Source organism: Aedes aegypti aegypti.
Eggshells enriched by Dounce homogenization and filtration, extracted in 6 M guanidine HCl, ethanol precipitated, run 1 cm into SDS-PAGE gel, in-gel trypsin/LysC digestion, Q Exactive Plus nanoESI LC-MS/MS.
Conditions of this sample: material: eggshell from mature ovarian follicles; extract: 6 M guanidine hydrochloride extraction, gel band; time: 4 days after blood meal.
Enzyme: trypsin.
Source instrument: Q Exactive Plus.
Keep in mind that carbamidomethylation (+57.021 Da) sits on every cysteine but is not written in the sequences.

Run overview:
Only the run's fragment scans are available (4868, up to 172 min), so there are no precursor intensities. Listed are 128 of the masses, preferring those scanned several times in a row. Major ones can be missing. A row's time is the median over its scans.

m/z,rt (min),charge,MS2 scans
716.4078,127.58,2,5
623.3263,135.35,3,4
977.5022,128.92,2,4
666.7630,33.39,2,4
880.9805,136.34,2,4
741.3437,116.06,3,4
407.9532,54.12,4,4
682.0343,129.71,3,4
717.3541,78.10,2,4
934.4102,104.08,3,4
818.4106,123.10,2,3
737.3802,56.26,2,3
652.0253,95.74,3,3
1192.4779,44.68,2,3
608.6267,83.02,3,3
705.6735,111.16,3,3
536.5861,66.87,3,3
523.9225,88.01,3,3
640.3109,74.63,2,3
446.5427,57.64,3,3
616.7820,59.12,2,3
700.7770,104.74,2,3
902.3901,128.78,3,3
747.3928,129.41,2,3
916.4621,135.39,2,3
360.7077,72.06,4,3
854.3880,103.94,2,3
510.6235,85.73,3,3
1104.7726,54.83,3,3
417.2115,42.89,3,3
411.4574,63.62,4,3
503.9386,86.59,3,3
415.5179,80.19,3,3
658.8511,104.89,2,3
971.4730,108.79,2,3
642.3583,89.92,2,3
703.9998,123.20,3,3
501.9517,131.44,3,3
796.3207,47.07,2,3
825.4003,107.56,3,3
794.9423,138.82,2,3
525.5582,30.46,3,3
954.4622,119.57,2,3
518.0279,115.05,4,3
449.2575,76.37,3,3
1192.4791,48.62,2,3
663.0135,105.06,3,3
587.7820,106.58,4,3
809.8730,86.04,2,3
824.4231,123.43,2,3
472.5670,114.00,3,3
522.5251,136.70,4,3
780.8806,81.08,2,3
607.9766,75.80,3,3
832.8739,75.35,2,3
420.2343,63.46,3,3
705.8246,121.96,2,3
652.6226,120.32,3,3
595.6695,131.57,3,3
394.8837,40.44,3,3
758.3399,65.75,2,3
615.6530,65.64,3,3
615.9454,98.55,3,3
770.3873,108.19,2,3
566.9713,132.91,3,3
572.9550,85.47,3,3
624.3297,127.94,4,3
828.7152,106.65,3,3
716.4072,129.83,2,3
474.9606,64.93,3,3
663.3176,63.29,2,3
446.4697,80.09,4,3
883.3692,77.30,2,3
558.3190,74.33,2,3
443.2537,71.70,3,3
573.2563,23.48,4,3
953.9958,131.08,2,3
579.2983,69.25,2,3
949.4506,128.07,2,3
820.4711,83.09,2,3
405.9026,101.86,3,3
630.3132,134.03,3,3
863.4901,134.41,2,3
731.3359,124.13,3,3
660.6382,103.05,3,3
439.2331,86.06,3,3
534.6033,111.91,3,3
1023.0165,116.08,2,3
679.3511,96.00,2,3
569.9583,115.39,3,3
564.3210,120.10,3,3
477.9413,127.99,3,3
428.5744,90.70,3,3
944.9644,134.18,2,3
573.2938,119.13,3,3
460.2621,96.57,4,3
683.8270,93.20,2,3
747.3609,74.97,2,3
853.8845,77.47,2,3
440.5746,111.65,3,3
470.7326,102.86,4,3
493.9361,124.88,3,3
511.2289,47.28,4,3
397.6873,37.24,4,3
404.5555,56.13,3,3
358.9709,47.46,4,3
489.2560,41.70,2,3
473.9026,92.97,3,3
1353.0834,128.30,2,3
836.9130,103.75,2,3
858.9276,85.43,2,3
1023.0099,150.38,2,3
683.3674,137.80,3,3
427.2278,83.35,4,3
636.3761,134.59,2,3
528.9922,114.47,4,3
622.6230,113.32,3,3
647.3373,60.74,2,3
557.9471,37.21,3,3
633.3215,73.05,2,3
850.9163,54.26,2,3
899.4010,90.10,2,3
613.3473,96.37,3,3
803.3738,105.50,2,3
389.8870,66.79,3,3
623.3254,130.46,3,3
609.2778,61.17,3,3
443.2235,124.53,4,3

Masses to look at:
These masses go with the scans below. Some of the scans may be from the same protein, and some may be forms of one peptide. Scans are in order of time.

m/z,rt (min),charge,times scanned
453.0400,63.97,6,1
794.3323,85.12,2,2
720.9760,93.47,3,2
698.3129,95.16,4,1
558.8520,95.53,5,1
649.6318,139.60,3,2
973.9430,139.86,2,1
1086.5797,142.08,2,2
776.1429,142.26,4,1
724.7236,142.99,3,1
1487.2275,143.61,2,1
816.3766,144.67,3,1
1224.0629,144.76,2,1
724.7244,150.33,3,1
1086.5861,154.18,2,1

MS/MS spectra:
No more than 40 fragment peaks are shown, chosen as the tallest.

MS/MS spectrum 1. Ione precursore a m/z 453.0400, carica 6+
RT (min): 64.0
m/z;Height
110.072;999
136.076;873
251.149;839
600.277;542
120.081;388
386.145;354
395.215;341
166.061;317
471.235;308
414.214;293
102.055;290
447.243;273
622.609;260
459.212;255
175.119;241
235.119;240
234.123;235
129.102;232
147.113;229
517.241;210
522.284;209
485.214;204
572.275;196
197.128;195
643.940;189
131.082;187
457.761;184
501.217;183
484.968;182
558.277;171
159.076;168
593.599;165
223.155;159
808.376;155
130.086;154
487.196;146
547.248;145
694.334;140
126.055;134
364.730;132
Peak assignments:
* 175.12 = y1
* 459.21 = y3
* 643.94 = y15³⁺
* 251.15 = b2
* 414.21 = b3
* 471.24 = b4
* 600.28 = b5
* 395.22 = y3-CH4SO
* 558.28 = y4-CH4SO
* 223.16 = a2
* 131.08 = internal AS-CO
* 159.08 = internal AS
* 487.20 = internal HYGE
* 102.06 = immonium E
* 110.07 = immonium H
* 120.08 = immonium F
* 136.08 = immonium Y
Interpretation: LHYGEIASNDHRYPSGM(+15.99)FYHM(+15.99)R
Probability: 0.90
Source protein: AAEL006138-PA (AaeL_AAEL006138, A0A1S4FCW2)

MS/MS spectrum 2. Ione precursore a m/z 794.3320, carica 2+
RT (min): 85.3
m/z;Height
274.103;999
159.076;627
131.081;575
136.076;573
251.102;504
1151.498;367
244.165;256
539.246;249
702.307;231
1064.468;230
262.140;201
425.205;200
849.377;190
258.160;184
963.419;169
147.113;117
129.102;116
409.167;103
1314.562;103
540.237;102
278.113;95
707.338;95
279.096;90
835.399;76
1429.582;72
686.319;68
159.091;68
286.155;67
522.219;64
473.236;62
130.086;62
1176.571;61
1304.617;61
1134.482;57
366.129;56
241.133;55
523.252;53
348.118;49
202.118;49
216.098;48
Peak assignments:
* 147.11 = y1
* 262.14 = y2
* 425.21 = y3
* 539.25 = y4
* 702.31 = y5
* 849.38 = y6
* 963.42 = y7
* 1064.47 = y8
* 1151.50 = y9
* 1314.56 = y10
* 1429.58 = y11
* 159.08 = b2
* 274.10 = b3
* 129.10 = y1-H2O
* 130.09 = y1-NH3
* 522.22 = y4-NH3
* 1134.48 = y9-NH3
* 131.08 = a2
* 216.10 = internal TN
* 251.10 = internal YS
* 278.11 = internal YN
* 279.10 = internal DY
* 348.12 = internal DYS-H2O
* 366.13 = internal DYS
* 136.08 = immonium Y
Interpretation: SADYSTNFYNYDK
Probability: 0.99
Source protein: AAEL006138-PA (AaeL_AAEL006138, A0A1S4FCW2)

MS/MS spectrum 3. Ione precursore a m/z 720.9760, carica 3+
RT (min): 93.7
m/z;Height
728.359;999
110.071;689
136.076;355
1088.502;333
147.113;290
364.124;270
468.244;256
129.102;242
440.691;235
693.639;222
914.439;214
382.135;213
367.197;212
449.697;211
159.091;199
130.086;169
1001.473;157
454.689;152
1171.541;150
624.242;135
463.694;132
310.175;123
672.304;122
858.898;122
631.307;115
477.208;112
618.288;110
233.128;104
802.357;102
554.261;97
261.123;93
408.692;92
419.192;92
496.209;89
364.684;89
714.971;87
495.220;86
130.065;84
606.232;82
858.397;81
Peak assignments:
* 147.11 = y1
* 310.18 = y2
* 367.20 = y3
* 468.24 = y4
* 631.31 = y5
* 728.36 = y6
* 364.68 = y6²⁺
* 914.44 = y7
* 1001.47 = y8
* 1088.50 = y9
* 382.14 = b3
* 495.22 = b4
* 463.69 = b7²⁺
* 624.24 = b10²⁺
* 129.10 = y1-H2O
* 130.09 = y1-NH3
* 1171.54 = y10-CH4SO
* 364.12 = b3-H2O
* 477.21 = b4-H2O
* 454.69 = b7-H2O²⁺
* 714.97 = p-H2O³⁺
* 233.13 = internal PY-CO
* 261.12 = internal PY
* 419.19 = internal PYTG
* 110.07 = immonium H
* 136.08 = immonium Y
* 159.09 = immonium W
Interpretation: EDHLM(+15.99)FHM(+15.99)SSWPYTGYK
Probability: 0.99
Source protein: AAEL006138-PA (AaeL_AAEL006138, A0A1S4FCW2)

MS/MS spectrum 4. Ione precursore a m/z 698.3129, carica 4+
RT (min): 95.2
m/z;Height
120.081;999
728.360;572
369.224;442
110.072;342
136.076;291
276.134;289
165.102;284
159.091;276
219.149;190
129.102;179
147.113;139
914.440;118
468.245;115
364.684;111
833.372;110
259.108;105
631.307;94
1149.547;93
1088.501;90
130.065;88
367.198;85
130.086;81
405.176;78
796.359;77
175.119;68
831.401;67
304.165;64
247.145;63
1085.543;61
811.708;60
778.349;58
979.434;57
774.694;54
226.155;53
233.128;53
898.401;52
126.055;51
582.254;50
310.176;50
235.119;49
Against scan 3, the neutral mass is about 629.32 Da heavier. Recurring here: that scan's y2, y3, y4, y5, y6, y6²⁺, y7 and y9. Shifted by that mass, divided by the ion's charge: scan 3's b7²⁺ to 778.35 (b12²⁺ here).
Peak assignments:
* 147.11 = y1
* 310.18 = y2
* 367.20 = y3
* 468.25 = y4
* 631.31 = y5
* 728.36 = y6
* 364.68 = y6²⁺
* 914.44 = y7
* 1088.50 = y9
* 276.13 = b2
* 405.18 = b3
* 778.35 = b12²⁺
* 129.10 = y1-H2O
* 130.09 = y1-NH3
* 259.11 = b2-NH3
* 226.16 = internal PK
* 582.25 = internal PYTGY
* 110.07 = immonium H
* 120.08 = immonium F
* 136.08 = immonium Y
* 159.09 = immonium W
Interpretation: FQEPKEDHLM(+15.99)FHM(+15.99)SSWPYTGYK
Probability: 0.98
Source protein: AAEL006138-PA (AaeL_AAEL006138, A0A1S4FCW2)

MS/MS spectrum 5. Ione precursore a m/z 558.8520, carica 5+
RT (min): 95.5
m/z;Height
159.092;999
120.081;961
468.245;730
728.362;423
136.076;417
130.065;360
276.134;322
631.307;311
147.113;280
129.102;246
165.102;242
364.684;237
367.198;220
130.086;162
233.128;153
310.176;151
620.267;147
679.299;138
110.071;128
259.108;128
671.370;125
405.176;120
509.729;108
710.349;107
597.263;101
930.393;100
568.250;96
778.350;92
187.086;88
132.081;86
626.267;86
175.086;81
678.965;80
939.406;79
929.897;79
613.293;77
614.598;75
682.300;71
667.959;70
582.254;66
The same neutral mass as scan 4, at another charge and at about the same time. Recurring here: that scan's b12²⁺, y1, y2, y3, y4, y5, y6 and y6²⁺.
Peak assignments:
* 147.11 = y1
* 310.18 = y2
* 367.20 = y3
* 468.25 = y4
* 631.31 = y5
* 728.36 = y6
* 364.68 = y6²⁺
* 276.13 = b2
* 405.18 = b3
* 778.35 = b12²⁺
* 568.25 = b13³⁺
* 597.26 = b14³⁺
* 626.27 = b15³⁺
* 129.10 = y1-H2O
* 130.09 = y1-NH3
* 710.35 = y6-H2O
* 259.11 = b2-NH3
* 613.29 = b5-NH3
* 929.90 = b15-H2O²⁺
* 930.39 = b15-NH3²⁺
* 582.25 = internal PYTGY
* 110.07 = immonium H
* 120.08 = immonium F
* 136.08 = immonium Y
* 159.09 = immonium W
Interpretation: FQEPKEDHLM(+15.99)FHM(+15.99)SSWPYTGYK
Probability: 0.98
Source protein: AAEL006138-PA (AaeL_AAEL006138, A0A1S4FCW2)

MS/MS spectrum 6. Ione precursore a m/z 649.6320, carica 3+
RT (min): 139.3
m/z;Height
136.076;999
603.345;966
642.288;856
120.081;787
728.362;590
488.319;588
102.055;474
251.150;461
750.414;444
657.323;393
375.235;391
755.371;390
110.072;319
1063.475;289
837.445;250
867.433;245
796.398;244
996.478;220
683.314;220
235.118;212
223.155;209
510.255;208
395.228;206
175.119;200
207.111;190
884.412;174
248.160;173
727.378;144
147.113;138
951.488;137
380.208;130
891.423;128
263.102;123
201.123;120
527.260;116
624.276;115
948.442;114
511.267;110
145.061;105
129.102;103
Peak assignments:
* 147.11 = y1
* 248.16 = y2
* 395.23 = y3
* 510.26 = y4
* 657.32 = y5
* 728.36 = y6
* 891.42 = y7
* 948.44 = y8
* 1063.48 = y9
* 251.15 = b2
* 527.26 = b4
* 642.29 = b5
* 755.37 = b6
* 884.41 = b7
* 129.10 = y1-H2O
* 380.21 = b3-H2O
* 624.28 = b5-H2O
* 223.16 = a2
* 727.38 = a6
* 263.10 = internal FD
* 102.06 = immonium E
* 110.07 = immonium H
* 120.08 = immonium F
* 136.08 = immonium Y
Interpretation: HLFEDLEDGYAFDFTK
Probability: 0.99
Source protein: AAEL006138-PA (AaeL_AAEL006138, A0A1S4FCW2)

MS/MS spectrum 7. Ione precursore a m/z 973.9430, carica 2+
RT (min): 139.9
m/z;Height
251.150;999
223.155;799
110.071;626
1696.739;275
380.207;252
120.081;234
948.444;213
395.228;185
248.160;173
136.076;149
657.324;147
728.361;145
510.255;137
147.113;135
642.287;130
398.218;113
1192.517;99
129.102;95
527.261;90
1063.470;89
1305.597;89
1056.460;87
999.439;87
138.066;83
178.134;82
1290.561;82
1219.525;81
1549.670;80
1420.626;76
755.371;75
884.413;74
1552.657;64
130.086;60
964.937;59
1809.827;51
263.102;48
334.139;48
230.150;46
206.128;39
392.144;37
The same neutral mass as scan 6, at another charge. Shared peaks include that scan's y1, y2, y3, y4, y5, y6, y8 and y9.
Peak assignments:
* 147.11 = y1
* 248.16 = y2
* 395.23 = y3
* 510.26 = y4
* 657.32 = y5
* 728.36 = y6
* 948.44 = y8
* 1063.47 = y9
* 1192.52 = y10
* 1305.60 = y11
* 1420.63 = y12
* 1549.67 = y13
* 1696.74 = y14
* 1809.83 = y15
* 251.15 = b2
* 398.22 = b3
* 527.26 = b4
* 642.29 = b5
* 755.37 = b6
* 884.41 = b7
* 999.44 = b8
* 1056.46 = b9
* 1219.53 = b10
* 1290.56 = b11
* 1552.66 = b13
* 129.10 = y1-H2O
* 130.09 = y1-NH3
* 230.15 = y2-H2O
* 380.21 = b3-H2O
* 223.16 = a2
* 964.94 = p-H2O²⁺
* 263.10 = internal FD
* 334.14 = internal AFD
* 392.14 = internal FED
* 110.07 = immonium H
* 120.08 = immonium F
* 136.08 = immonium Y
Interpretation: HLFEDLEDGYAFDFTK
Probability: 0.99
Source protein: AAEL006138-PA (AaeL_AAEL006138, A0A1S4FCW2)

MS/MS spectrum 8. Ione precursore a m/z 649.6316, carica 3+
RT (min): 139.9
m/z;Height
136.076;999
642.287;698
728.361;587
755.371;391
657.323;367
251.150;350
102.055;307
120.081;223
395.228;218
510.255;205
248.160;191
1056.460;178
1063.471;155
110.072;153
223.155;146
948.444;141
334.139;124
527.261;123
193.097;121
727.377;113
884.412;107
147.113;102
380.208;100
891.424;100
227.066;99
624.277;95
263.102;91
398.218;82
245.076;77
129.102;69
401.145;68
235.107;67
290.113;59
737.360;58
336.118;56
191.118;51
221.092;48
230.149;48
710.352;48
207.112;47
The same precursor as scan 6. The peaks in common include scan 6's y2, y3, y4, y5, y6, y7, y8 and y9.
Peak assignments:
* 147.11 = y1
* 248.16 = y2
* 395.23 = y3
* 510.26 = y4
* 657.32 = y5
* 728.36 = y6
* 891.42 = y7
* 948.44 = y8
* 1063.47 = y9
* 251.15 = b2
* 398.22 = b3
* 527.26 = b4
* 642.29 = b5
* 755.37 = b6
* 884.41 = b7
* 1056.46 = b9
* 129.10 = y1-H2O
* 230.15 = y2-H2O
* 710.35 = y6-H2O
* 380.21 = b3-H2O
* 624.28 = b5-H2O
* 737.36 = b6-H2O
* 223.16 = a2
* 727.38 = a6
* 193.10 = internal GY-CO
* 207.11 = internal YA-CO
* 221.09 = internal GY
* 227.07 = internal ED-H2O
* 235.11 = internal YA
* 245.08 = internal ED
* 263.10 = internal FD
* 334.14 = internal AFD
* 336.12 = internal DGY
* 102.06 = immonium E
* 110.07 = immonium H
* 120.08 = immonium F
* 136.08 = immonium Y
Interpretation: HLFEDLEDGYAFDFTK
Probability: 0.99
Source protein: AAEL006138-PA (AaeL_AAEL006138, A0A1S4FCW2)

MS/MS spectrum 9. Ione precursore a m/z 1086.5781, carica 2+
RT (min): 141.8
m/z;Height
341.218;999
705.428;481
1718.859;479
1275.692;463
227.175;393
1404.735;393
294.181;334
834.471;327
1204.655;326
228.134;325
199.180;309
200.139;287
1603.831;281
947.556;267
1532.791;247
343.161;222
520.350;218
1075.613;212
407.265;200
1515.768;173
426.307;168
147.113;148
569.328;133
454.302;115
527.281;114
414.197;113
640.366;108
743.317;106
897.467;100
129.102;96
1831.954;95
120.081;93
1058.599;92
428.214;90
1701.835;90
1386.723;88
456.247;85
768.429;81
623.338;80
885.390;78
Peak assignments:
* 147.11 = y1
* 294.18 = y2
* 407.27 = y3
* 520.35 = y4
* 705.43 = y6
* 834.47 = y7
* 947.56 = y8
* 1075.61 = y9
* 1204.66 = y10
* 1275.69 = y11
* 1404.74 = y12
* 1532.79 = y13
* 1603.83 = y14
* 1718.86 = y15
* 1831.95 = y16
* 227.18 = b2
* 341.22 = b3
* 454.30 = b4
* 569.33 = b5
* 640.37 = b6
* 768.43 = b7
* 897.47 = b8
* 129.10 = y1-H2O
* 1386.72 = y12-H2O
* 1515.77 = y13-NH3
* 1701.84 = y15-NH3
* 623.34 = b6-NH3
* 199.18 = a2
* 426.31 = a4
* 200.14 = internal LN-CO
* 228.13 = internal LN
* 343.16 = internal NID
* 414.20 = internal NIDA
* 428.21 = internal IDAQ
* 456.25 = internal LNID
* 120.08 = immonium F
Interpretation: LLNIDAQEAEQLEGQLLFK
Probability: 0.99
Source protein: AAEL006138-PA (AaeL_AAEL006138, A0A1S4FCW2)

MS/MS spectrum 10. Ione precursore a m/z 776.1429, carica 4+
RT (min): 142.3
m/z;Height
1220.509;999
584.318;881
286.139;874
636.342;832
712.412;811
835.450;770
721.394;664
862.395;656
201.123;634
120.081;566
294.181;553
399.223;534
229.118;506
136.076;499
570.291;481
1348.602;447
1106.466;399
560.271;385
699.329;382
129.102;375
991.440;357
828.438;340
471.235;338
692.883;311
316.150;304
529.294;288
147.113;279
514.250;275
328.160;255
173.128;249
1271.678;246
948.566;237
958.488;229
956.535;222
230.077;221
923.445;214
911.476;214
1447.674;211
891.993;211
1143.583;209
Peak assignments:
* 147.11 = y1
* 294.18 = y2
* 570.29 = y4
* 699.33 = y5
* 862.40 = y6
* 991.44 = y7
* 1106.47 = y8
* 1220.51 = y9
* 712.41 = b6
* 956.54 = b8
* 529.29 = b9²⁺
* 1271.68 = b11
* 636.34 = b11²⁺
* 692.88 = b12²⁺
* 721.39 = b13²⁺
* 835.45 = b15²⁺
* 891.99 = b16²⁺
* 129.10 = y1-H2O
* 173.13 = internal TV-CO
* 201.12 = internal TV
* 229.12 = internal DL
* 230.08 = internal ND
* 286.14 = internal DLG
* 316.15 = internal TVD
* 399.22 = internal DLGL
* 471.24 = internal LHGY
* 560.27 = internal PFTVD
* 120.08 = immonium F
* 136.08 = immonium Y
Interpretation: KLHGYLPFTVDLGLDLVNDEYEFEFK
Probability: 0.99
Source protein: AAEL006138-PA (AaeL_AAEL006138, A0A1S4FCW2)

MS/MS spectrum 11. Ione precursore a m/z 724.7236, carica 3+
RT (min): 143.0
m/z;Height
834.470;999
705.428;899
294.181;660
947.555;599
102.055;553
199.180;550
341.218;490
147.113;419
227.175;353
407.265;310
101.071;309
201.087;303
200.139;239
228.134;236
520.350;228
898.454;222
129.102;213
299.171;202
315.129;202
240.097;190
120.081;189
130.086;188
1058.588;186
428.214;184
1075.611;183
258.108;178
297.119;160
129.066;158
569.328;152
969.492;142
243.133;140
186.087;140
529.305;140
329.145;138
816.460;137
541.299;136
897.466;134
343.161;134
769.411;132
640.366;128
Same neutral mass as scan 9, at another charge. Shared peaks include scan 9's y1, y2, y3, y4, y6, y7, y8 and y9.
Peak assignments:
* 147.11 = y1
* 294.18 = y2
* 407.27 = y3
* 520.35 = y4
* 705.43 = y6
* 834.47 = y7
* 947.56 = y8
* 1075.61 = y9
* 227.18 = b2
* 341.22 = b3
* 569.33 = b5
* 640.37 = b6
* 897.47 = b8
* 129.10 = y1-H2O
* 130.09 = y1-NH3
* 816.46 = y7-H2O
* 1058.59 = y9-NH3
* 529.31 = y9-H2O²⁺
* 199.18 = a2
* 186.09 = internal GQ
* 200.14 = internal LN-CO
* 201.09 = internal EA
* 228.13 = internal LN
* 240.10 = internal QE-H2O
* 243.13 = internal LE
* 258.11 = internal QE
* 299.17 = internal GQL
* 315.13 = internal DAQ
* 329.15 = internal AQE
* 343.16 = internal NID
* 428.21 = internal IDAQ
* 101.07 = immonium Q
* 102.06 = immonium E
* 120.08 = immonium F
Interpretation: LLNIDAQEAEQLEGQLLFK
Probability: 0.99
Source protein: AAEL006138-PA (AaeL_AAEL006138, A0A1S4FCW2)

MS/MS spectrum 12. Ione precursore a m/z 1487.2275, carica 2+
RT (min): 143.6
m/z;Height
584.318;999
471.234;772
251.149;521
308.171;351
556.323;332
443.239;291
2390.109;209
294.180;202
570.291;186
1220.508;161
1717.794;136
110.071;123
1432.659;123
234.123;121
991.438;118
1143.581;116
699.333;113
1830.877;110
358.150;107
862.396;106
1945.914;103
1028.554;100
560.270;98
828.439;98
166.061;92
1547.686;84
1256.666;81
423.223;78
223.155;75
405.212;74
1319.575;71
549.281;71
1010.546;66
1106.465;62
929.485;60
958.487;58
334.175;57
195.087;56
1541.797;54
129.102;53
Relative to scan 10, this peptide measures about 128.10 Da lighter. Shared peaks include scan 10's y2, y4, y5, y6, y7, y8 and y9. Shifted by that mass: that scan's b6 to 584.32 (b5 here), b8 to 828.44 (b7 here), b11 to 1143.58 (b10 here).
Peak assignments:
* 294.18 = y2
* 423.22 = y3
* 570.29 = y4
* 699.33 = y5
* 862.40 = y6
* 991.44 = y7
* 1106.47 = y8
* 1220.51 = y9
* 1319.58 = y10
* 1432.66 = y11
* 1547.69 = y12
* 1717.79 = y14
* 1830.88 = y15
* 1945.91 = y16
* 251.15 = b2
* 308.17 = b3
* 471.23 = b4
* 584.32 = b5
* 828.44 = b7
* 929.49 = b8
* 1028.55 = b9
* 1143.58 = b10
* 1256.67 = b11
* 1541.80 = b14
* 129.10 = y1-H2O
* 405.21 = y3-H2O
* 1010.55 = b9-H2O
* 223.16 = a2
* 443.24 = a4
* 556.32 = a5
* 195.09 = internal HG
* 334.18 = internal GYL
* 358.15 = internal HGY
* 560.27 = internal PFTVD
* 110.07 = immonium H
Interpretation: LHGYLPFTVDLGLDLVNDEYEFEFK
Probability: 0.99
Source protein: AAEL006138-PA (AaeL_AAEL006138, A0A1S4FCW2)

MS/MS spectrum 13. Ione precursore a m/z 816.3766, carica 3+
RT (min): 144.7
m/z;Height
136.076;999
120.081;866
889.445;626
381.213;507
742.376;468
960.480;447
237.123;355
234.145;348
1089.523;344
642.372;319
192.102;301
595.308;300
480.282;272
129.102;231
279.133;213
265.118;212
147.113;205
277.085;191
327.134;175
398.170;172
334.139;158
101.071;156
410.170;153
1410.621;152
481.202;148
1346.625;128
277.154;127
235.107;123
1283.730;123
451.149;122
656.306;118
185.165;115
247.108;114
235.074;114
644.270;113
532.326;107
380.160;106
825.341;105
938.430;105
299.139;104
Peak assignments:
* 147.11 = y1
* 234.15 = y2
* 381.21 = y3
* 480.28 = y4
* 595.31 = y5
* 742.38 = y6
* 889.45 = y7
* 960.48 = y8
* 1089.52 = y9
* 1410.62 = y12
* 265.12 = b2
* 825.34 = b6
* 938.43 = b7
* 129.10 = y1-H2O
* 1346.63 = y12-CH4SO
* 247.11 = b2-H2O
* 334.14 = b3-H2O
* 644.27 = b5-H2O
* 237.12 = a2
* 235.07 = internal SM(+15.99)
* 235.11 = internal SF
* 277.09 = internal M(+15.99)E
* 277.15 = internal YL
* 299.14 = internal YY-CO
* 327.13 = internal YY
* 380.16 = internal SFY-H2O
* 398.17 = internal SFY
* 410.17 = internal FFD
* 451.15 = internal SSM(+15.99)E
* 120.08 = immonium F
* 136.08 = immonium Y
Interpretation: YTSFYYLVSSM(+15.99)EAFFDVFSK
Probability: 0.99
Source protein: AAEL006138-PA (AaeL_AAEL006138, A0A1S4FCW2)

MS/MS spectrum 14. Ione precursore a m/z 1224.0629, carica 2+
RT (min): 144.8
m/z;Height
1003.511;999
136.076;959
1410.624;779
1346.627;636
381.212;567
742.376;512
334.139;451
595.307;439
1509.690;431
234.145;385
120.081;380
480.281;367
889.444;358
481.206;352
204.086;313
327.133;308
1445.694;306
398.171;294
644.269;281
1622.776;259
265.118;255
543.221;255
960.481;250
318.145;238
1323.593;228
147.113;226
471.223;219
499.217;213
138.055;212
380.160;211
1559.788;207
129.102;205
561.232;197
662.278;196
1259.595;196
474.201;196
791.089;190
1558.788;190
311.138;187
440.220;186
Same neutral mass as scan 13, in a different charge state and at about the same time. The peaks in common include scan 13's y2, y3, y4, y5, y6, y7, y8 and y12.
Peak assignments:
* 147.11 = y1
* 234.15 = y2
* 381.21 = y3
* 480.28 = y4
* 595.31 = y5
* 742.38 = y6
* 889.44 = y7
* 960.48 = y8
* 1323.59 = y11
* 1410.62 = y12
* 1509.69 = y13
* 1622.78 = y14
* 265.12 = b2
* 499.22 = b4
* 662.28 = b5
* 129.10 = y1-H2O
* 1259.60 = y11-CH4SO
* 1346.63 = y12-CH4SO
* 1445.69 = y13-CH4SO
* 334.14 = b3-H2O
* 481.21 = b4-H2O
* 644.27 = b5-H2O
* 471.22 = a4
* 311.14 = internal FY
* 327.13 = internal YY
* 380.16 = internal SFY-H2O
* 398.17 = internal SFY
* 440.22 = internal YYL
* 474.20 = internal FYY
* 561.23 = internal SFYY
* 120.08 = immonium F
* 136.08 = immonium Y
Interpretation: YTSFYYLVSSM(+15.99)EAFFDVFSK
Probability: 0.99
Source protein: AAEL006138-PA (AaeL_AAEL006138, A0A1S4FCW2)

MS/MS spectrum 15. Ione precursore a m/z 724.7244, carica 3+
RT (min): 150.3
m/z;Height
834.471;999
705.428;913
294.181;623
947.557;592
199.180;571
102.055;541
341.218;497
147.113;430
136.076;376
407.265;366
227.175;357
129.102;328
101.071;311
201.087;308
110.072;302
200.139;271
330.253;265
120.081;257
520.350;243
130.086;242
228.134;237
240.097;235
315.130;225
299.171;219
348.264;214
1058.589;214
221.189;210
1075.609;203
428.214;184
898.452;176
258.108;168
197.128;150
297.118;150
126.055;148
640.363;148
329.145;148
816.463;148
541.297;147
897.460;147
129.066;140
The same precursor as scan 11, but 7 min later. Recurring here: that scan's y1, y2, y3, y4, y6, y7, y8 and y9.
Peak assignments:
* 147.11 = y1
* 294.18 = y2
* 407.27 = y3
* 520.35 = y4
* 705.43 = y6
* 834.47 = y7
* 947.56 = y8
* 1075.61 = y9
* 227.18 = b2
* 341.22 = b3
* 640.36 = b6
* 897.46 = b8
* 129.10 = y1-H2O
* 130.09 = y1-NH3
* 816.46 = y7-H2O
* 1058.59 = y9-NH3
* 199.18 = a2
* 200.14 = internal LN-CO
* 201.09 = internal EA
* 228.13 = internal LN
* 240.10 = internal QE-H2O
* 258.11 = internal QE
* 299.17 = internal GQL
* 315.13 = internal DAQ
* 329.15 = internal AQE
* 428.21 = internal IDAQ
* 101.07 = immonium Q
* 102.06 = immonium E
* 120.08 = immonium F
Interpretation: LLNIDAQEAEQLEGQLLFK
Probability: 0.99
Source protein: AAEL006138-PA (AaeL_AAEL006138, A0A1S4FCW2)

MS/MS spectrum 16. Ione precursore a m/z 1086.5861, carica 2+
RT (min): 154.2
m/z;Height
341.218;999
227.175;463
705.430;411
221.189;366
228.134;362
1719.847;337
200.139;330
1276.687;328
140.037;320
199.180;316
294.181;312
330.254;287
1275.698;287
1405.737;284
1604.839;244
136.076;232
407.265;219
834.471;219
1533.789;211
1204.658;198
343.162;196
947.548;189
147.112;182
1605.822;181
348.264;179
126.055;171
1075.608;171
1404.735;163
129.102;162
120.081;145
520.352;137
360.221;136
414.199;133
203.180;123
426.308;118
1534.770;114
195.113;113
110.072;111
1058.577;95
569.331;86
Same neutral mass as scan 15, at another charge, but 4 min later. Shared peaks include that scan's y1, y2, y3, y4, y6, y7, y8 and y9.
Peak assignments:
* 147.11 = y1
* 294.18 = y2
* 407.27 = y3
* 520.35 = y4
* 705.43 = y6
* 834.47 = y7
* 947.55 = y8
* 1075.61 = y9
* 1204.66 = y10
* 1275.70 = y11
* 1404.74 = y12
* 227.18 = b2
* 341.22 = b3
* 569.33 = b5
* 129.10 = y1-H2O
* 1058.58 = y9-NH3
* 199.18 = a2
* 200.14 = internal LN-CO
* 228.13 = internal LN
* 343.16 = internal NID
* 414.20 = internal NIDA
* 120.08 = immonium F
Interpretation: LLNIDAQEAEQLEGQLLFK
Probability: 0.90
Source protein: AAEL006138-PA (AaeL_AAEL006138, A0A1S4FCW2)

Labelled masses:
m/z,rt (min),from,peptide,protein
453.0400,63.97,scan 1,LHYGEIASNDHRYPSGM(+15.99)FYHM(+15.99)R,AAEL006138-PA (A0A1S4FCW2)
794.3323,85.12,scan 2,SADYSTNFYNYDK,AAEL006138-PA (A0A1S4FCW2)
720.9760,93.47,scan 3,EDHLM(+15.99)FHM(+15.99)SSWPYTGYK,AAEL006138-PA (A0A1S4FCW2)
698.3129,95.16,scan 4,FQEPKEDHLM(+15.99)FHM(+15.99)SSWPYTGYK,AAEL006138-PA (A0A1S4FCW2)
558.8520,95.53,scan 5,FQEPKEDHLM(+15.99)FHM(+15.99)SSWPYTGYK,AAEL006138-PA (A0A1S4FCW2)
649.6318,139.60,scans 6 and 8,HLFEDLEDGYAFDFTK,AAEL006138-PA (A0A1S4FCW2)
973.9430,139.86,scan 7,HLFEDLEDGYAFDFTK,AAEL006138-PA (A0A1S4FCW2)
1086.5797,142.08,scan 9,LLNIDAQEAEQLEGQLLFK,AAEL006138-PA (A0A1S4FCW2)
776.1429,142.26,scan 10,KLHGYLPFTVDLGLDLVNDEYEFEFK,AAEL006138-PA (A0A1S4FCW2)
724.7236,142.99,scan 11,LLNIDAQEAEQLEGQLLFK,AAEL006138-PA (A0A1S4FCW2)
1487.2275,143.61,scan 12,LHGYLPFTVDLGLDLVNDEYEFEFK,AAEL006138-PA (A0A1S4FCW2)
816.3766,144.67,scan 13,YTSFYYLVSSM(+15.99)EAFFDVFSK,AAEL006138-PA (A0A1S4FCW2)
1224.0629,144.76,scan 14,YTSFYYLVSSM(+15.99)EAFFDVFSK,AAEL006138-PA (A0A1S4FCW2)
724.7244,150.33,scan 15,LLNIDAQEAEQLEGQLLFK,AAEL006138-PA (A0A1S4FCW2)
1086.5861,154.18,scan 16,LLNIDAQEAEQLEGQLLFK,AAEL006138-PA (A0A1S4FCW2)

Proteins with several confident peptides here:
- Scans 1, 2, 3, 4, 5, 6, 7, 8, 9, 10, 11, 12, 13, 14, 15 and 16: 9 peptides of AAEL006138-PA (AaeL_AAEL006138, A0A1S4FCW2). These scans cover residues 966-987, 996-1015, 1028-1040, 1084-1102, 1126-1141 and 1242-1289 of its 2142 residues.